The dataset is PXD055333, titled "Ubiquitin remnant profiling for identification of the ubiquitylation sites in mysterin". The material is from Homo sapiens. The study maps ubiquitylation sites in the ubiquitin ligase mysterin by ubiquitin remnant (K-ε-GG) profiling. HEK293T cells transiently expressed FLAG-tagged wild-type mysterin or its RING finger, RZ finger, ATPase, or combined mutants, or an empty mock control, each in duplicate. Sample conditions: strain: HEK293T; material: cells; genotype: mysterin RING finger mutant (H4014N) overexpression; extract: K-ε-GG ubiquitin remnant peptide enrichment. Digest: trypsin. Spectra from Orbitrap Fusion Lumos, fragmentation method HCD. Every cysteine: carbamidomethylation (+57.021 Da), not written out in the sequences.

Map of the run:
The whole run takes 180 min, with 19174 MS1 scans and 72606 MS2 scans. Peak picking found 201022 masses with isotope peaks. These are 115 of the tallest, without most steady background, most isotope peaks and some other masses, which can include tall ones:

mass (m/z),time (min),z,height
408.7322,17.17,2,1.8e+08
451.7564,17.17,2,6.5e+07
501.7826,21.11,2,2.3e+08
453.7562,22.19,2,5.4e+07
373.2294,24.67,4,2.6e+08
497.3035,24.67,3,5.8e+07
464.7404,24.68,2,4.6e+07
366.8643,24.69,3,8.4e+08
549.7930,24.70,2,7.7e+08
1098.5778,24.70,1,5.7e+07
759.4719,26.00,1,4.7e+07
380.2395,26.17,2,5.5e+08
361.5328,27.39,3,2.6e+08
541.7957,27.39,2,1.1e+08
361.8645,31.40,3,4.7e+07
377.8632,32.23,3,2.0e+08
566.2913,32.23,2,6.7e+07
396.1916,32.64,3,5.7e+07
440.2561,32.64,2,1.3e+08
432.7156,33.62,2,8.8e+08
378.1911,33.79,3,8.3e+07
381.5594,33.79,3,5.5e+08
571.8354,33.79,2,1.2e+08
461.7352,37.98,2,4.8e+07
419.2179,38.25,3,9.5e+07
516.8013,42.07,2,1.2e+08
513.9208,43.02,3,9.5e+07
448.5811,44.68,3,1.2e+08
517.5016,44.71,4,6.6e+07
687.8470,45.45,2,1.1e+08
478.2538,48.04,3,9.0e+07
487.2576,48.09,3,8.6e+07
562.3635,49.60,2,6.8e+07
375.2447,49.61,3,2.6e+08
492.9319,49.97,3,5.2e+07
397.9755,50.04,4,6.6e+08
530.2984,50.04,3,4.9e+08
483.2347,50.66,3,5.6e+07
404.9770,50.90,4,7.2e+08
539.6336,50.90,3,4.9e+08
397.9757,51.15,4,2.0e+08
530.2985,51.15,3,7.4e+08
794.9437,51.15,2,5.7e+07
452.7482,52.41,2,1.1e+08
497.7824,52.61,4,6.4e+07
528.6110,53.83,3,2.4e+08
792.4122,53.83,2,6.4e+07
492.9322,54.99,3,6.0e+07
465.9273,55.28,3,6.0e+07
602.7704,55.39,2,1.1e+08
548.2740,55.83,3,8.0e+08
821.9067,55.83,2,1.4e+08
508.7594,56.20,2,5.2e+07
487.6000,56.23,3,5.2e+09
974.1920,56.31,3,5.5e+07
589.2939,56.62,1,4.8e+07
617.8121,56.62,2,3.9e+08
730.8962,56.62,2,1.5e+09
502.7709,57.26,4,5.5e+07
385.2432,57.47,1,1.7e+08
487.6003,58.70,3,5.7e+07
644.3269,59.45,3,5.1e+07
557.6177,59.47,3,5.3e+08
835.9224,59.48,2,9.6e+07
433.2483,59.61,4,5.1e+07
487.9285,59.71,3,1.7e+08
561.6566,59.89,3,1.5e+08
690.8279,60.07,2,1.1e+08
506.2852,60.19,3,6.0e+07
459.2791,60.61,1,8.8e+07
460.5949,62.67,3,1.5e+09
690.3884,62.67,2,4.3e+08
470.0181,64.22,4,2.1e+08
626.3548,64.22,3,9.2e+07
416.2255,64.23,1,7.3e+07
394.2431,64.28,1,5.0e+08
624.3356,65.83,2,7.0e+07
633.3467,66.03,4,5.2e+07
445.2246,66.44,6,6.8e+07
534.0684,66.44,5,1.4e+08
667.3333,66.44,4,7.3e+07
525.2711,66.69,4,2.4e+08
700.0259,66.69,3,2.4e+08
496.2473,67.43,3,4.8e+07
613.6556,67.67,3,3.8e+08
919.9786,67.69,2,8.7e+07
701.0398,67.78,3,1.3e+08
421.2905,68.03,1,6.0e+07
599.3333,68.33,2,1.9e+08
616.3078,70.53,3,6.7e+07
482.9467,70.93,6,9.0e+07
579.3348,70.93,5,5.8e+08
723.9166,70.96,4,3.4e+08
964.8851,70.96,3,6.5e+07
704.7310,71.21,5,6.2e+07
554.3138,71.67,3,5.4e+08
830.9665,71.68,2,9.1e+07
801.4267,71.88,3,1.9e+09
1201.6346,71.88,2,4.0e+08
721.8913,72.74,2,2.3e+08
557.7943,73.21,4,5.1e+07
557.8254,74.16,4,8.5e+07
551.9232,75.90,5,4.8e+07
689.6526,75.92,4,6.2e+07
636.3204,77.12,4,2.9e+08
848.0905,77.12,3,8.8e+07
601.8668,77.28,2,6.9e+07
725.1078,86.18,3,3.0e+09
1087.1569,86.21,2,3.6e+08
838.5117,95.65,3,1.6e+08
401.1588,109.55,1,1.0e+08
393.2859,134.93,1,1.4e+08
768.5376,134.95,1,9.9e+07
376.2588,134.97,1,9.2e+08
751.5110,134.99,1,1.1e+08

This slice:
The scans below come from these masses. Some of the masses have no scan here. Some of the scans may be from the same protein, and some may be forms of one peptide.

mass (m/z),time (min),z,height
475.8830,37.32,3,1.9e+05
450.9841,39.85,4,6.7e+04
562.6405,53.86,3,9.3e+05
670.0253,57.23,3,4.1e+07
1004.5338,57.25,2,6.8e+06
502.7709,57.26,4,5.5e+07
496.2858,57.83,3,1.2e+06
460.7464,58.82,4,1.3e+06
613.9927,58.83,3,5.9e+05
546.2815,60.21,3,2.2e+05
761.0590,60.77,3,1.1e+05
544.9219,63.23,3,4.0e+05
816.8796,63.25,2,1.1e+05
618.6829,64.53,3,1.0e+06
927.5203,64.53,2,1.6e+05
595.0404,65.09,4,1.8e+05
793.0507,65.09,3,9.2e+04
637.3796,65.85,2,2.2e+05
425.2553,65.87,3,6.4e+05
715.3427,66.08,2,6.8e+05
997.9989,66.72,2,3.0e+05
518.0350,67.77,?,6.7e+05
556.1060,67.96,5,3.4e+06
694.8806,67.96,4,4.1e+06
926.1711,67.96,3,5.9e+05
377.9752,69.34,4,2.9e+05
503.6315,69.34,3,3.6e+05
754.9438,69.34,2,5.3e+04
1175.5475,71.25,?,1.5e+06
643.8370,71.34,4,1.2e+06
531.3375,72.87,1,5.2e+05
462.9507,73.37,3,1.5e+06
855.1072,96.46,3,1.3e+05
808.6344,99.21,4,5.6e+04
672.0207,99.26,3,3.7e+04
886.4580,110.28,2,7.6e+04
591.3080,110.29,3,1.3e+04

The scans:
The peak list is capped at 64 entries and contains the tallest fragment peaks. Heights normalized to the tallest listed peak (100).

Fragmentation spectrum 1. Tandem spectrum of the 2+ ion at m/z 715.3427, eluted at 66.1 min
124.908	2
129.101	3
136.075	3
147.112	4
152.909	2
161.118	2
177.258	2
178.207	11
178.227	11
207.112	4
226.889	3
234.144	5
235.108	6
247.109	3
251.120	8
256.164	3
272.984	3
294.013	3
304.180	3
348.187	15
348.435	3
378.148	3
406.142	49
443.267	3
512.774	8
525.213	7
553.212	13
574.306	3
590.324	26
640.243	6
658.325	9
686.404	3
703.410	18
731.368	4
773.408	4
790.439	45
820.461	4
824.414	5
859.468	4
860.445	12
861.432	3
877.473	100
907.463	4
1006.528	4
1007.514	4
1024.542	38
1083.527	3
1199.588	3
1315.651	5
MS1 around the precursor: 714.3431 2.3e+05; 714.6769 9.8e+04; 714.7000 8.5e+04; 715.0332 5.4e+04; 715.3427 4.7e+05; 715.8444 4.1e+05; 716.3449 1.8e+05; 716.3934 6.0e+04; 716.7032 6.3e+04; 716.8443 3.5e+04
Sequence: [Gln->pyro-Glu]-QYMFSSLK[GG]NSK (99%)
Peak identities: 877.473 is y7 | 406.142 is b3 | 790.439 is y6 | 1024.542 is y8 | 590.324 is y4 | 703.410 is y5 | 348.187 is y3 | 553.212 is b4 | 860.445 is y7-NH3 | 512.774 is y8++ | 525.213 is a4 | 640.243 is b5 | 235.108 is int. FS | 234.144 is y2 | 207.112 is int. FS-CO | 773.408 is y6-NH3 | 1007.514 is y8-NH3 | 147.112 is y1 | 1006.528 is y8-H2O | 859.468 is y7-H2O | 247.109 is a2 | 129.101 is y1-H2O | 136.075 is imm(Y) | 378.148 is a3

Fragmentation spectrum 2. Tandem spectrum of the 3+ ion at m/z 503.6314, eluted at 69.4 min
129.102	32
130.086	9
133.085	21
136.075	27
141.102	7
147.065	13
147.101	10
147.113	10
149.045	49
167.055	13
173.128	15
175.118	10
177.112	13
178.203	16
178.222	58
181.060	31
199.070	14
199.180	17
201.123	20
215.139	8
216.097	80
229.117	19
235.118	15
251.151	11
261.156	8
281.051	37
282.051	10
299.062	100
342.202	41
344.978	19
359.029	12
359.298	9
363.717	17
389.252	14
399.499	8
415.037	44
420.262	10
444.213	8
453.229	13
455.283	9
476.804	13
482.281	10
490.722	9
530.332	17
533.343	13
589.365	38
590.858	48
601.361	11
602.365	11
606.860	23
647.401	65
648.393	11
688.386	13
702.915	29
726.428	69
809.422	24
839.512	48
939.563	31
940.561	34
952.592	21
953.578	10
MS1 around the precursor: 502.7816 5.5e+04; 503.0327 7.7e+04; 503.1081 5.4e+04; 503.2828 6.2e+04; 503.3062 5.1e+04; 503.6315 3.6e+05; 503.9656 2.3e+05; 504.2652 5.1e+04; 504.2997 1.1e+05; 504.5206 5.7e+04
Sequence: SQLDIIIHSLK[GG]K (98%)
Peak identities: 216.097 is b2 | 726.428 is y5 | 647.401 is y10++ | 839.512 is y6 | 590.858 is y9++ | 342.202 is int. LDI | 589.365 is y4 | 129.102 is y1-H2O | 702.915 is y11-NH3++ | 952.592 is y7 | 363.717 is y5++ | 389.252 is y2 | 199.070 is b2-NH3 | 533.343 is y8++ | 476.804 is y7++ | 147.113 is y1 | 420.262 is y6++ | 130.086 is y1-NH3 | 444.213 is b4

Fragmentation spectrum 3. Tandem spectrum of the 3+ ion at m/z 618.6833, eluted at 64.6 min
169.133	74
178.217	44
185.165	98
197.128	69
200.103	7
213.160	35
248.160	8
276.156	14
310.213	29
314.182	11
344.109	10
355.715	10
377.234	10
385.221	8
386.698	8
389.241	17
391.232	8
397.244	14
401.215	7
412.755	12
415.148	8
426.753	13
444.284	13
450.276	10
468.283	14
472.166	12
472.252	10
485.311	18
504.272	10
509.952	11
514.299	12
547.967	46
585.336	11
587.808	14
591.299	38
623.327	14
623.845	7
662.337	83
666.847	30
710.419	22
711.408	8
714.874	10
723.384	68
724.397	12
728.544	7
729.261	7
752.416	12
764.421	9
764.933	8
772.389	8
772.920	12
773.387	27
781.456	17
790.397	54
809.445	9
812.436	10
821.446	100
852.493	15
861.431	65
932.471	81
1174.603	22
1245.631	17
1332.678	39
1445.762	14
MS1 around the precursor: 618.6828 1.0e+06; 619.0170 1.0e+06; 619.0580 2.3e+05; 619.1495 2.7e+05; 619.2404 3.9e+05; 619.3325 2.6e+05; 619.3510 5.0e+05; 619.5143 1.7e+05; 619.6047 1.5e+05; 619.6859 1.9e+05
Sequence: LVPVLSAK[GG]AAQASDLEK (99%)
Peak identities: 821.446 is y15++ | 185.165 is a2 | 662.337 is y6 | 932.471 is y9 | 169.133 is int. VP-CO | 197.128 is int. VP | 723.384 is y13++ | 861.431 is y8 | 790.397 is y7 | 547.967 is y15+++ | 1332.678 is y12 | 591.299 is y5 | 213.160 is b2 | 666.847 is y12++ | 310.213 is b3 | 1174.603 is y10 | 710.419 is int. PVLSAK[GG] | 389.241 is y3 | 397.244 is int. PVLS | 468.283 is int. PVLSA | 587.808 is y10++ | 623.327 is y11++ | 276.156 is y2 | 1445.762 is y13 | 772.920 is y14++ | 514.299 is int. LSAK[GG] | 724.397 is b14-H2O++ | 314.182 is int. AK[GG] | 812.436 is y15-H2O++ | 504.272 is y4 | 714.874 is y13-NH3++ | 472.252 is int. SAK[GG]A | 772.389 is y7-H2O | 386.698 is y7-H2O++ | 385.221 is int. AK[GG]A | 401.215 is int. SAK[GG] | 200.103 is int. AQ

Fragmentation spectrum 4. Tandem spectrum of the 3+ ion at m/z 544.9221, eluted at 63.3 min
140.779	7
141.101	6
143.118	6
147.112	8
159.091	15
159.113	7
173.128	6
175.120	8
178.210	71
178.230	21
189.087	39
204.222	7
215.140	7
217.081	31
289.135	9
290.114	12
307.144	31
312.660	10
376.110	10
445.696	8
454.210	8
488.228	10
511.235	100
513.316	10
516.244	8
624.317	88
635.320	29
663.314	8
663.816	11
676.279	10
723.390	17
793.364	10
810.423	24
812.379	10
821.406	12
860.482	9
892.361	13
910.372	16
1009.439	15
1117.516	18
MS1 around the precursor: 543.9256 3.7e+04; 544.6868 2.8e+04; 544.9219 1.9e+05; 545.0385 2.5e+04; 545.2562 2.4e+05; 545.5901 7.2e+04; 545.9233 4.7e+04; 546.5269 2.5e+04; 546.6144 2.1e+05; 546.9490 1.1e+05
Sequence: SEGK[GG]CFSVLGFCK (99%)
Peak identities: 511.235 is y4 | 624.317 is y5 | 189.087 is a2 | 217.081 is b2 | 307.144 is y2 | 810.423 is y7 | 1117.516 is y9 | 723.390 is y6 | 910.372 is b7 | 1009.439 is b8 | 892.361 is b7-H2O | 290.114 is y2-NH3 | 663.816 is b11++ | 676.279 is b5 | 312.660 is y5++ | 289.135 is y2-H2O | 516.244 is b4 | 454.210 is y3 | 147.112 is y1

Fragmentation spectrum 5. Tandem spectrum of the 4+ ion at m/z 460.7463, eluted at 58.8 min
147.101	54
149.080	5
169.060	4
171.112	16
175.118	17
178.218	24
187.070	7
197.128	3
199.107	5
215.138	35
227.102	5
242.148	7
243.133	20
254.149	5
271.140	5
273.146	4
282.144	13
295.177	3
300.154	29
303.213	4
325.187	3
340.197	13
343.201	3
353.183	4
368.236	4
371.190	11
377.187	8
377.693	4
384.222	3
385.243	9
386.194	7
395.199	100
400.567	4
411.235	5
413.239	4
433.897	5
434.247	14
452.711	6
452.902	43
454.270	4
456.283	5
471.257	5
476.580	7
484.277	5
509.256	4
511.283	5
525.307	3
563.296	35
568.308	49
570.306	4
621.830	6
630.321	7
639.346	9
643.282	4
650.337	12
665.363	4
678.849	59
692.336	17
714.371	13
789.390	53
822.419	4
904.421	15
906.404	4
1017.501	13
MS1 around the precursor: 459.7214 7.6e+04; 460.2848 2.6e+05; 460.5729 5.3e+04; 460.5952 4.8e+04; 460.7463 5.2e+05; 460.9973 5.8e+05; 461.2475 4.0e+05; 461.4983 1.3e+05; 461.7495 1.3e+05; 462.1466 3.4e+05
Sequence: IEGLAPK[GG]LDPEEMKR (99%)
Peak identities: 395.199 is y6++ | 678.849 is y10++ | 789.390 is y6 | 568.308 is int. PK[GG]LD | 452.902 is y10+++ | 215.138 is a2 | 563.296 is y4 | 300.154 is b3 | 243.133 is b2 | 175.118 is y1 | 692.336 is y5 | 171.112 is int. GL | 904.421 is y7 | 1017.501 is y8 | 282.144 is b3-H2O | 714.371 is y11++ | 340.197 is int. PK[GG] | 371.190 is int. EGLA | 639.346 is b11++ | 385.243 is a4 | 187.070 is int. EG | 242.148 is int. GLA | 476.580 is y11+++ | 630.321 is y9++ | 386.194 is y6-H2O++ | 452.711 is y7++ | 199.107 is int. PE-CO | 227.102 is int. PE | 411.235 is int. APK[GG] | 456.283 is a5 | 484.277 is b5 | 471.257 is int. K[GG]LD | 665.363 is int. PK[GG]LDP | 413.239 is b4 | 509.256 is y8++ | 303.213 is y2 | 273.146 is y4-H2O++ | 169.060 is int. EG-H2O

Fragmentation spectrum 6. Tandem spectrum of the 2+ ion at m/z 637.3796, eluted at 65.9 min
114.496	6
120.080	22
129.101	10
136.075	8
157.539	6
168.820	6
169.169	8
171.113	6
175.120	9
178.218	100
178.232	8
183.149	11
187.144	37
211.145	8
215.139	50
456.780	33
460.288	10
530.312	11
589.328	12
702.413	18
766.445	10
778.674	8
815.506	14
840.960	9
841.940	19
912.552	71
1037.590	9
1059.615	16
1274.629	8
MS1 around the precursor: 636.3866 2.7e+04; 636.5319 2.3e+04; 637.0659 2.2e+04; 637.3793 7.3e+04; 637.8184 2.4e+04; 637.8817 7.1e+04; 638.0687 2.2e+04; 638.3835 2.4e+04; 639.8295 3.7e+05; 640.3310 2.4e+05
Sequence: TLFPLIEAK[GG]K (95%)
Peak identities: 912.552 is y7 | 215.139 is b2 | 187.144 is a2 | 456.780 is y7++ | 120.080 is imm(F) | 702.413 is y5 | 1059.615 is y8 | 815.506 is y6 | 589.328 is y4 | 530.312 is y8++ | 183.149 is int. PL-CO | 766.445 is int. PLIEAK[GG] | 129.101 is y1-H2O | 460.288 is y3 | 211.145 is int. PL

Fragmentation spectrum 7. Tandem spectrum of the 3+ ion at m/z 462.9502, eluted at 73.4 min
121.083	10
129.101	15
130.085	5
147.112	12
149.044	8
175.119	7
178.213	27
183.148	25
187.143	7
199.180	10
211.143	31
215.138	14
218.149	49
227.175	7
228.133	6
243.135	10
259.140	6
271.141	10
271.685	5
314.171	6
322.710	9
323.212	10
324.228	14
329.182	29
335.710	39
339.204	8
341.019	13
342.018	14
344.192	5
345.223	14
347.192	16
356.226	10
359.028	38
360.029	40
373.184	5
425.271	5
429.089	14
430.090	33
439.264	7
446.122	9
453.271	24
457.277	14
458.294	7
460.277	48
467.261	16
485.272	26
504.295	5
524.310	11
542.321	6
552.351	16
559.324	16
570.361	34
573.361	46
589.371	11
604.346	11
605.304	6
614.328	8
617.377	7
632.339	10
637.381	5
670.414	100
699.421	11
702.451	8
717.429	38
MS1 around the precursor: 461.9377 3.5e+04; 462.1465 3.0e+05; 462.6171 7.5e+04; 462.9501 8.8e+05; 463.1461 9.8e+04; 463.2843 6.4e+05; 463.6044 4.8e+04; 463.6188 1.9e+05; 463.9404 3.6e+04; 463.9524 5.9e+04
Sequence: IK[GG]TLFPLIEAK (99%)
Peak identities: 670.414 is y6 | 218.149 is y2 | 460.277 is y4 | 573.361 is y5 | 335.710 is y6++ | 717.429 is b5 | 570.361 is b4 | 211.143 is int. PL | 329.182 is y3-H2O | 183.148 is int. PL-CO | 453.271 is int. PLIE | 552.351 is b4-H2O | 347.192 is y3 | 129.101 is y1-H2O | 457.277 is b3 | 215.138 is int. TL | 324.228 is int. PLI | 147.112 is y1 | 604.346 is int. K[GG]TLF | 699.421 is b5-H2O | 524.310 is int. PLIEA | 243.135 is int. IE | 356.226 is b2 | 199.180 is int. LI-CO | 339.204 is b2-NH3 | 227.175 is int. LI | 439.264 is b3-H2O | 187.143 is int. TL-CO | 314.171 is int. IEA | 130.085 is y1-NH3 | 344.192 is int. K[GG]T | 637.381 is y10++

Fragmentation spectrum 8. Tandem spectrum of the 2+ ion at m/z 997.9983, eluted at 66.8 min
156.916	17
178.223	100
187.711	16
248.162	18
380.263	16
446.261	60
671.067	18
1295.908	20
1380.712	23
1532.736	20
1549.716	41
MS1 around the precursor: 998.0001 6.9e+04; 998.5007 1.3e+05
Sequence: KDEK[GG]TDTLEDLFPTTK (40%); K[GG]DEKTDTLEDLFPTTK (20%)
Positional isomers that this scan does not fully resolve.
Peak identities (top candidate): 446.261 is y4 | 1549.716 is b12 | 1380.712 is y12 | 1532.736 is b12-NH3 | 248.162 is y2

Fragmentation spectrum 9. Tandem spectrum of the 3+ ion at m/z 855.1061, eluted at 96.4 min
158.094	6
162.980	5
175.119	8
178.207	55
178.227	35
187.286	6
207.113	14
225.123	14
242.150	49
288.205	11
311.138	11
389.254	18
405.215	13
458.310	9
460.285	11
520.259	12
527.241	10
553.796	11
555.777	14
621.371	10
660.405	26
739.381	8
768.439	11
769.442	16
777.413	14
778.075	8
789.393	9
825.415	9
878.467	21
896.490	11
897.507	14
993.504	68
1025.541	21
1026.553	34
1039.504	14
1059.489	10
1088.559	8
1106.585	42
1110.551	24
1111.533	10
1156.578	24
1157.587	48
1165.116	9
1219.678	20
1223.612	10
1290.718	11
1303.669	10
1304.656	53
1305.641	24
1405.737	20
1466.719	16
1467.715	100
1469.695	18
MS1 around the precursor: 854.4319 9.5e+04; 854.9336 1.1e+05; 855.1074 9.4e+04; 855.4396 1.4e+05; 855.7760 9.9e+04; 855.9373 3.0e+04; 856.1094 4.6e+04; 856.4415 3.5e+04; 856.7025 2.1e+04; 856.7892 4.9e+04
Sequence: YAPTEAQLNAVDALIDSMSLAK[GG]K (75%); YAPTEAQLNAVDALIDSMSLAKK[GG] (15%)
Positional isomers that this scan does not fully resolve.
Peak identities (top candidate): 993.504 is y8 | 1106.585 is y9 | 660.405 is y5 | 1156.578 is y21-NH3++ | 878.467 is y7 | 1219.678 is y10 | 1405.737 is y12 | 389.254 is y2 | 207.113 is a2 | 1290.718 is y11 | 460.285 is y3 | 553.796 is y9++ | 1165.116 is y21++ | 1088.559 is y9-H2O

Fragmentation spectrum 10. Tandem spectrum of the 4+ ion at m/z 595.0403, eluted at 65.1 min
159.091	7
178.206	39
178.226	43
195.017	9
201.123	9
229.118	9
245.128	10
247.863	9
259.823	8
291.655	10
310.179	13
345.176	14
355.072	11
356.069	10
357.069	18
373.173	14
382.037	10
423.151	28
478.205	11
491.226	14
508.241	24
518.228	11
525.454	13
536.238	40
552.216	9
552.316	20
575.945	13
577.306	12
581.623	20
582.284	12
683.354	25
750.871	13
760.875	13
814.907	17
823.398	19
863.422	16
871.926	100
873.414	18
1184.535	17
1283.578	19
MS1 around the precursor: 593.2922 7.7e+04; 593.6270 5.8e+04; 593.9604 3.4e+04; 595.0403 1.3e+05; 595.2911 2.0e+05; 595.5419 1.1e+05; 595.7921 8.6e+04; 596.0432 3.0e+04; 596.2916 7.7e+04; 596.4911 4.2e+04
Sequence: YGSDIVPFSKVDEEQMK[GG]YK (98%)
Peak identities: 871.926 is y13++ | 536.238 is b5 | 423.151 is b4 | 683.354 is y4 | 508.241 is a5 | 581.623 is y13+++ | 552.316 is y3 | 1283.578 is y9 | 823.398 is y12++ | 1184.535 is y8 | 863.422 is y13-NH3++ | 373.173 is int. GSDI | 310.179 is y2 | 518.228 is b5-H2O | 245.128 is int. PF | 229.118 is int. DI | 201.123 is int. DI-CO

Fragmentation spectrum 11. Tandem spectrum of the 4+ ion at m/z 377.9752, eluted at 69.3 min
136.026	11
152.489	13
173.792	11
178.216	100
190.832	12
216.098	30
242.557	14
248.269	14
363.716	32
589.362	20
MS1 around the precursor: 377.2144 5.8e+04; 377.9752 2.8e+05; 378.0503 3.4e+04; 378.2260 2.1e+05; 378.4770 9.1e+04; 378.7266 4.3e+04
The same neutral mass as scan 2, in a different charge state and at about the same time. Recurring here: scan 2's b2, y4 and y5++.
Sequence: SQLDIIIHSLK[GG]K (80%); SQLDIIIHSLKK[GG] (5%)
Positional isomers that this scan does not fully resolve.
Peak identities (top candidate): 363.716 is y5++ | 216.098 is b2 | 589.362 is y4

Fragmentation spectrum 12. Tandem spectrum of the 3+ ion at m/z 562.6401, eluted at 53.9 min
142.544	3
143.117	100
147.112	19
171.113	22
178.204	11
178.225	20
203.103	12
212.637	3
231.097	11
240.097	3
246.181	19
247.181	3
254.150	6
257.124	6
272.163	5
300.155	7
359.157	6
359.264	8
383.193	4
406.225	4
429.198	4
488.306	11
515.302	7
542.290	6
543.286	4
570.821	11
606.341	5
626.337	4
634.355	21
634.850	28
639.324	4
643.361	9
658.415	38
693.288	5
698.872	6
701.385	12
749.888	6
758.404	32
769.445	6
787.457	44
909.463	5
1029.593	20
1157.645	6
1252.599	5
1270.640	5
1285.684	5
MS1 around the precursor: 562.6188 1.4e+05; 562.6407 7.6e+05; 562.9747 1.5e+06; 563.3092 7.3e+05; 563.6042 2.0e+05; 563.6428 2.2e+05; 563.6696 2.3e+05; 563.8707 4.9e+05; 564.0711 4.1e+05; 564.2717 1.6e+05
Sequence: GITEQQK[GG]EGLEIVK (99%)
Peak identities: 143.117 is a2 | 787.457 is y7 | 658.415 is y6 | 758.404 is y12++ | 634.850 is y10-NH3++ | 171.113 is b2 | 634.355 is y10-H2O++ | 1029.593 is y8 | 246.181 is y2 | 147.112 is y1 | 203.103 is int. TE-CO | 231.097 is int. TE | 488.306 is y4 | 570.821 is y9-NH3++ | 643.361 is y10++ | 359.264 is y3 | 515.302 is y8++ | 300.155 is int. EGL | 769.445 is y7-H2O | 749.888 is y12-NH3++ | 359.157 is int. TEQ | 1157.645 is y9 | 698.872 is y11-H2O++ | 257.124 is int. QQ | 254.150 is b3-H2O | 542.290 is int. K[GG]EGL | 272.163 is b3 | 429.198 is int. EGLE | 383.193 is b4-H2O

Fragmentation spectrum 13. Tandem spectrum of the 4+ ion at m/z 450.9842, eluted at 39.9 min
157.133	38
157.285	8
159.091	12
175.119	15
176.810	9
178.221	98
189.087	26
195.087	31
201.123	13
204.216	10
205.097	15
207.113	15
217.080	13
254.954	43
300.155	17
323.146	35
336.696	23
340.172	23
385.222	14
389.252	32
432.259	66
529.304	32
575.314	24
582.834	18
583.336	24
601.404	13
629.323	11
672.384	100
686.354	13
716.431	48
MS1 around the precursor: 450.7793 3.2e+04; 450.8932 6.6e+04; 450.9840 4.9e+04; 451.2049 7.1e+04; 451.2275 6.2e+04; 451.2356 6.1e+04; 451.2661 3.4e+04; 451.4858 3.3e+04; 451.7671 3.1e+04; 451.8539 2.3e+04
Sequence: DTYAWHKQK[GG]PTGVR (50%); DTYAWHK[GG]QKPTGVR (40%)
Positional isomers that this scan does not fully resolve.
Peak identities (top candidate): 432.259 is y4 | 529.304 is y5 | 189.087 is a2 | 583.336 is y9++ iso1 | 582.834 is y9++ | 175.119 is y1 | 217.080 is b2 | 159.091 is imm(W)

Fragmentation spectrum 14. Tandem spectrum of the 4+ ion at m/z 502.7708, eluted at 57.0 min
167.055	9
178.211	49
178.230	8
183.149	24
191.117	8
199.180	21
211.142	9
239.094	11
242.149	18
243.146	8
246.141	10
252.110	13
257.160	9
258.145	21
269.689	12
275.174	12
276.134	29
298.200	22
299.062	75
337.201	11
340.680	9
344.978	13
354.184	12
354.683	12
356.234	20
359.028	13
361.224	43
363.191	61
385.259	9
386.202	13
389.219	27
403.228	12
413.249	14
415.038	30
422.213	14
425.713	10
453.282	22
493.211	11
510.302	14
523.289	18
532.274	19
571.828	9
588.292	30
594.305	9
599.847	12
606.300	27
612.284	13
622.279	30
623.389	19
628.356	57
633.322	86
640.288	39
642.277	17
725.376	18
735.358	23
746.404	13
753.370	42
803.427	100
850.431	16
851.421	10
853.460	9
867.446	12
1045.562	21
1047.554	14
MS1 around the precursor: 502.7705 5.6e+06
Sequence: LGGHGPSFPLK[GG]GITEQQK (99%)
Peak identities: 803.427 is y7 | 633.322 is y5 | 628.356 is y10++ | 753.370 is b8 | 588.292 is b7-H2O | 606.300 is b7 | 735.358 is b8-H2O | 453.282 is int. PLK[GG] | 258.145 is y2-NH3 | 1045.562 is y8 | 532.274 is y4 | 623.389 is int. PLK[GG]GI | 523.289 is y8++ | 725.376 is a8 | 850.431 is b9 | 422.213 is b5 | 510.302 is int. PLK[GG]G | 413.249 is int. LK[GG]G | 746.404 is y6 | 252.110 is int. GGH | 386.202 is y3-NH3 | 867.446 is b16++ | 275.174 is y2 | 403.228 is y3 | 425.713 is b9++ | 594.305 is y15+++ | 257.160 is y2-H2O

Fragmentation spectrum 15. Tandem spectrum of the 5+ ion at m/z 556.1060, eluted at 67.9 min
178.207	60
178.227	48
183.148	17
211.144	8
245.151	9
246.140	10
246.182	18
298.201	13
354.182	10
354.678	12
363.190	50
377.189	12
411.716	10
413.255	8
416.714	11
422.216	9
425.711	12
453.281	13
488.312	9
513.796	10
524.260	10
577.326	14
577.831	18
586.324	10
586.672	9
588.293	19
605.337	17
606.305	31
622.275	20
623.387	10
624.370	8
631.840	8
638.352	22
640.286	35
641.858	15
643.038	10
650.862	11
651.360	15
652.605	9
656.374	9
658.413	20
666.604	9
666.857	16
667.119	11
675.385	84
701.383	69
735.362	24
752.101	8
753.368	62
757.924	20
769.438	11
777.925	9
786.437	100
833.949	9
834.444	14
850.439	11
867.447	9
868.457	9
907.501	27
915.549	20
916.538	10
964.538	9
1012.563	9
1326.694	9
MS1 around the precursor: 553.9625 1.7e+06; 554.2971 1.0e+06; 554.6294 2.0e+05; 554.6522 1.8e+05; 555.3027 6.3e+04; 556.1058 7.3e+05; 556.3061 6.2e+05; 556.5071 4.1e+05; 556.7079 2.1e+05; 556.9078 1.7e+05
Relative to scan 14, this peptide measures about 768.44 Da heavier. The peaks in common include scan 14's b5, b7, b8, b9++ and b16++. Moved by the same mass, divided by the ion's charge: scan 14's y8++ to 907.501 (y15++ here), y10++ to 1012.563 (y17++ here).
Sequence: LGGHGPSFPLK[GG]GITEQQKEGLEIVK (99%)
Peak identities: 786.437 is y14++ | 675.385 is y17+++ | 701.383 is y12++ | 753.368 is b8 | 606.305 is b7 | 907.501 is y15++ | 735.362 is b8-H2O | 757.924 is y13++ | 658.413 is y6 | 915.549 is y8 | 588.293 is b7-H2O | 246.182 is y2 | 577.831 is y10-NH3++ | 605.337 is y15+++ | 183.148 is int. PL-CO | 651.360 is y11++ iso1 | 641.858 is y11-H2O++ | 577.326 is y10-H2O++ | 453.281 is int. PLK[GG] | 425.711 is b9++ | 377.189 is b8++ | 416.714 is b9-H2O++ | 650.862 is y11++ | 769.438 is y7-H2O | 643.038 is y16+++ | 623.387 is int. PLK[GG]GI | 513.796 is y9-NH3++ | 777.925 is y14-NH3++ | 488.312 is y4 | 1012.563 is y17++ | 422.216 is b5 | 867.447 is b16++ | 211.144 is int. PL | 631.840 is b12++

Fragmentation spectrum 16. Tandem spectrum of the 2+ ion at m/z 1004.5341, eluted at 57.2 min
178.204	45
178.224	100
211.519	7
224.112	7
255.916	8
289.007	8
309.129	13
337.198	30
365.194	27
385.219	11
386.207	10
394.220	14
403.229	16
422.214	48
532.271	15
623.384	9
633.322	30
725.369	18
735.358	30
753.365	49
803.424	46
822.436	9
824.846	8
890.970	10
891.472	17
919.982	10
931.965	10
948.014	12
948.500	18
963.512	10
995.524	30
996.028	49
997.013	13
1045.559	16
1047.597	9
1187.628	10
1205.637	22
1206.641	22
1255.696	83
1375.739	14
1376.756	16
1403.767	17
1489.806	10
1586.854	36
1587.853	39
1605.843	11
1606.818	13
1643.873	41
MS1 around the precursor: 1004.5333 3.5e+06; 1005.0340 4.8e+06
The same neutral mass as scan 14, at another charge and at about the same time. Recurring here: scan 14's b5, b8, y3, y4, y5, y7 and y8.
Sequence: LGGHGPSFPLK[GG]GITEQQK (99%)
Peak identities: 1255.696 is y10 | 996.028 is parent-NH3++ | 753.365 is b8 | 422.214 is b5 | 803.424 is y7 | 1643.873 is y14 | 1587.853 is y13 iso1 | 1586.854 is y13 | 633.322 is y5 | 735.358 is b8-H2O | 995.524 is parent-H2O++ | 337.198 is a4 | 365.194 is b4 | 1206.641 is b11 iso1 | 1205.637 is b11 | 725.369 is a8 | 891.472 is y15++ iso1 | 403.229 is y3 | 1045.559 is y8 | 532.271 is y4 | 394.220 is a5 | 1375.739 is b13 | 309.129 is int. GGHG | 385.219 is y3-H2O | 1605.843 is b15 | 963.512 is b10 | 1489.806 is y12 | 890.970 is y15++ | 386.207 is y3-NH3 | 1187.628 is b11-H2O | 822.436 is y14++ | 623.384 is int. PLK[GG]GI

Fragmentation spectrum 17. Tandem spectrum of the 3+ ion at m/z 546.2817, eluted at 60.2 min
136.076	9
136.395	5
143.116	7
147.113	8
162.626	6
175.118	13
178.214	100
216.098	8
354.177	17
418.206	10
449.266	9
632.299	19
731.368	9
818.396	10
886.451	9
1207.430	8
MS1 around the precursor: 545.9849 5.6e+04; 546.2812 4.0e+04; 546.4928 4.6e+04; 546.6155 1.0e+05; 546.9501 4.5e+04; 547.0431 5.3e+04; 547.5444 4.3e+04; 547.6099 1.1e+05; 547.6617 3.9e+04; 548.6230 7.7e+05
Sequence: SQK[GG]FTLSVDVEGGR (90%)
Peak identities: 632.299 is y6 | 175.118 is y1 | 818.396 is y8 | 418.206 is y4 | 731.368 is y7 | 216.098 is b2

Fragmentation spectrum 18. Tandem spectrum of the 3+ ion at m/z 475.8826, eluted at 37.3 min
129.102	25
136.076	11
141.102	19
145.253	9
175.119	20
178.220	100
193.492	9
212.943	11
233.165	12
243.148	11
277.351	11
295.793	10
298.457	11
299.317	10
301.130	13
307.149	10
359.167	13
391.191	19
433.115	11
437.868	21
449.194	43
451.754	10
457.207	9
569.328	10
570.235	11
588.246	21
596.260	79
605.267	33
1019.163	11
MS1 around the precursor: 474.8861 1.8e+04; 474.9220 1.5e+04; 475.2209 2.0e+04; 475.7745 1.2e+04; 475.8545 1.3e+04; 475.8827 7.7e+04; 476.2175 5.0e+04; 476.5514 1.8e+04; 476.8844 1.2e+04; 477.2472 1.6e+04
Sequence: HYDTAK[GG]FNCR (99%)
Peak identities: 596.260 is y4 | 449.194 is y3 | 588.246 is b5 | 175.119 is y1 | 301.130 is b2 | 570.235 is b5-H2O | 136.076 is imm(Y)

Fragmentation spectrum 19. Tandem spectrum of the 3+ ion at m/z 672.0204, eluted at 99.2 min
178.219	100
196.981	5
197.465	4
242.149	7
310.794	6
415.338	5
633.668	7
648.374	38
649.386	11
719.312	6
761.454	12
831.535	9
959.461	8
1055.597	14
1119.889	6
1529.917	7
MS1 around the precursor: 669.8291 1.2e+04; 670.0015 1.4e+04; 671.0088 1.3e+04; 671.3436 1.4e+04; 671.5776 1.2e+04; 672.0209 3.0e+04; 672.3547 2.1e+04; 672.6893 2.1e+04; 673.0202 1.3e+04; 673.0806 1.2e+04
Sequence: K[GG]CDISLQFFLPFSLGK (60%)
Peak identities: 648.374 is y6 | 1055.597 is y9 | 761.454 is y7 | 959.461 is b7

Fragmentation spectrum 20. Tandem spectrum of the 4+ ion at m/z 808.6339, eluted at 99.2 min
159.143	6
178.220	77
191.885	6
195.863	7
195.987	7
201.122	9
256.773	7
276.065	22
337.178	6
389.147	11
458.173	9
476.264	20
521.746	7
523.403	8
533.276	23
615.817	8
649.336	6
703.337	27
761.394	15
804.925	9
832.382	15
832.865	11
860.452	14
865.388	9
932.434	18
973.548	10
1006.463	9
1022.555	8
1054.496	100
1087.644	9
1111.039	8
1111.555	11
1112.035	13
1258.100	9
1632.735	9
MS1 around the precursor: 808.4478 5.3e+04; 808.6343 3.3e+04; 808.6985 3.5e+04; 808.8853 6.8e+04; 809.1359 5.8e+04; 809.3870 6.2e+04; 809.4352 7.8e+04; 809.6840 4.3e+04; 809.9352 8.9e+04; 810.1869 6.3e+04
Sequence: CDISLQFFLPFSLGK[GG]EDGSGDRGDGPFR (90%)
Peak identities: 1054.496 is y19++ | 703.337 is y19+++ | 276.065 is b2 | 476.264 is y4 | 932.434 is y17++ | 832.382 is y15++ | 389.147 is b3 | 1258.100 is y22++ | 201.122 is int. IS | 458.173 is b4-H2O | 1111.039 is y20++

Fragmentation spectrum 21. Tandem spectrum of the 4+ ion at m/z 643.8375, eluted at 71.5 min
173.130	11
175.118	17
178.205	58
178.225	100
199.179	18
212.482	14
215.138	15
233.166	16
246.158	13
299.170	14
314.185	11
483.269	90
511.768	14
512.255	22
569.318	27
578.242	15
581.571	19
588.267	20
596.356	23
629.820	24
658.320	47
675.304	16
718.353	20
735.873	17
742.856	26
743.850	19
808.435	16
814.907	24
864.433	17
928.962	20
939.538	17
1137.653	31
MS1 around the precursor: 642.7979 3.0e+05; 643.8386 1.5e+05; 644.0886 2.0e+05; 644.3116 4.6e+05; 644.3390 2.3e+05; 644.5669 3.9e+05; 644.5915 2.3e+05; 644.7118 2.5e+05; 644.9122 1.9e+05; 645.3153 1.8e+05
Sequence: KDEKTDTLEDLFPTTK[GG]IPNPR (90%)
Peak identities: 483.269 is y4 | 1137.653 is y9 | 569.318 is y9++ | 596.356 is y5 | 588.267 is b10++ | 718.353 is b12++ | 175.118 is y1 | 939.538 is y7

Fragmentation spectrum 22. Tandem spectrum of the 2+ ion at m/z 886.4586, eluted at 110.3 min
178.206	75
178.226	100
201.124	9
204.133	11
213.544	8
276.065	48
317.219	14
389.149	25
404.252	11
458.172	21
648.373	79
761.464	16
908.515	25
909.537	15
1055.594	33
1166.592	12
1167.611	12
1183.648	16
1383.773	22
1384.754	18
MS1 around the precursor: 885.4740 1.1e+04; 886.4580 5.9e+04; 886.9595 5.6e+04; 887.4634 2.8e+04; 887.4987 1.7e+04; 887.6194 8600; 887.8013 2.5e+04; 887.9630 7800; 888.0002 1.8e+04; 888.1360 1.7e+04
Sequence: CDISLQFFLPFSLGK (99%)
Peak identities: 648.373 is y6 | 276.065 is b2 | 1055.594 is y9 | 389.149 is b3 | 908.515 is y8 | 1383.773 is y12 | 458.172 is b4-H2O | 761.464 is y7 | 1183.648 is y10 | 317.219 is y3 | 404.252 is y4 | 204.133 is y2 | 201.124 is int. IS

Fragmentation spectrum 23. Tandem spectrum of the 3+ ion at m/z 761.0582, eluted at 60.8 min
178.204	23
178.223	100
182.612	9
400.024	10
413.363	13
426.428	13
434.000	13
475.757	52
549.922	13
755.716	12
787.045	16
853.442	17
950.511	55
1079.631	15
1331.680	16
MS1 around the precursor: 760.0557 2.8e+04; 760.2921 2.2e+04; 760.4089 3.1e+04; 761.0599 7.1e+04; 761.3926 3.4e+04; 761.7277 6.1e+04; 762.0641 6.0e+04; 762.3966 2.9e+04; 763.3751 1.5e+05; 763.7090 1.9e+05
Sequence: ALK[GG]ALQDMSSTAPPAPQPSTR (60%)
Peak identities: 950.511 is y9 | 475.757 is y9++ | 853.442 is y8 | 1331.680 is b12

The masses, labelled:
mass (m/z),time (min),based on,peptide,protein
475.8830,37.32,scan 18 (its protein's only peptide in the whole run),HYDTAK[GG]FNCR,PTEN (rests on one peptide)
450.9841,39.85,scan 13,DTYAWHKQK[GG]PTGVR (site uncertain),INPPL1
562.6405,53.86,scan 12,GITEQQK[GG]EGLEIVK,XRCC5
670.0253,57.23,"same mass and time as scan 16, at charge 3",LGGHGPSFPLK[GG]GITEQQK,XRCC5
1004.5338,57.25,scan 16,LGGHGPSFPLK[GG]GITEQQK,XRCC5
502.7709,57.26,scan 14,LGGHGPSFPLK[GG]GITEQQK,XRCC5
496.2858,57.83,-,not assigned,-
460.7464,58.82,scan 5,IEGLAPK[GG]LDPEEMKR,TOMM5
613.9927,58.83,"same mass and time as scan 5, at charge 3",IEGLAPK[GG]LDPEEMKR,TOMM5
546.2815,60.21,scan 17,SQK[GG]FTLSVDVEGGR,INPPL1
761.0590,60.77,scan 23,ALK[GG]ALQDMSSTAPPAPQPSTR (uncertain),"INPPL1, if the peptide is right"
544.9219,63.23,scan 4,SEGK[GG]CFSVLGFCK,XRCC5
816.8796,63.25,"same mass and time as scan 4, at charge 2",SEGK[GG]CFSVLGFCK,XRCC5
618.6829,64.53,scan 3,LVPVLSAK[GG]AAQASDLEK,TALDO1
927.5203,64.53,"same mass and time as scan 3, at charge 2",LVPVLSAK[GG]AAQASDLEK,TALDO1
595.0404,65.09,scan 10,YGSDIVPFSKVDEEQMK[GG]YK,XRCC5
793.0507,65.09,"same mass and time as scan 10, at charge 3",YGSDIVPFSKVDEEQMK[GG]YK,XRCC5
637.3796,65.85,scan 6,TLFPLIEAK[GG]K,XRCC5
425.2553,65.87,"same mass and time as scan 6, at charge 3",TLFPLIEAK[GG]K,XRCC5
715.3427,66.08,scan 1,[Gln->pyro-Glu]-QYMFSSLK[GG]NSK,XRCC5
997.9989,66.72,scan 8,KDEK[GG]TDTLEDLFPTTK (only a guess),"XRCC5, if the peptide is right"
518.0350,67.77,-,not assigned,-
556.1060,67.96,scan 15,LGGHGPSFPLK[GG]GITEQQKEGLEIVK,XRCC5
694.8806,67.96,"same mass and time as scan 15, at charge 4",LGGHGPSFPLK[GG]GITEQQKEGLEIVK,XRCC5
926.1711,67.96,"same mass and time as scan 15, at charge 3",LGGHGPSFPLK[GG]GITEQQKEGLEIVK,XRCC5
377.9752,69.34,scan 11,SQLDIIIHSLK[GG]K (site uncertain),XRCC5
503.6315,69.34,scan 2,SQLDIIIHSLK[GG]K,XRCC5
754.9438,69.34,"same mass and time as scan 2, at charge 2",SQLDIIIHSLK[GG]K,XRCC5
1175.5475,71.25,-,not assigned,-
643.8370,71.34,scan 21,KDEKTDTLEDLFPTTK[GG]IPNPR,XRCC5
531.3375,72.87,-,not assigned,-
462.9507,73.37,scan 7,IK[GG]TLFPLIEAK,XRCC5
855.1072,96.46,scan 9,YAPTEAQLNAVDALIDSMSLAK[GG]K (site uncertain),XRCC5
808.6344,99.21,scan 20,CDISLQFFLPFSLGK[GG]EDGSGDRGDGPFR,XRCC5
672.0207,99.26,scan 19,K[GG]CDISLQFFLPFSLGK (uncertain),"XRCC5, if the peptide is right"
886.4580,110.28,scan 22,CDISLQFFLPFSLGK,XRCC5
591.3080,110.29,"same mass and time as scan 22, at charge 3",CDISLQFFLPFSLGK,XRCC5

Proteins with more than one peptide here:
- Scans 1, 2, 4, 6, 7, 9, 10, 11, 12, 14, 15, 16, 20, 21 and 22: 13 peptides of X-ray repair cross-complementing protein 5 (XRCC5, P13010). These scans cover residues 145-209, 316-347, 432-442, 444-486 and 533-544 of its 732 residues. Scans 8 and 19 may belong here too.
- Scans 13 and 17: 2 peptides of Phosphatidylinositol 3,4,5-trisphosphate 5-phosphatase 2 (INPPL1, O15357). These scans cover residues 329-342 and 669-682 of its 1258 residues. Scan 23 may belong here too.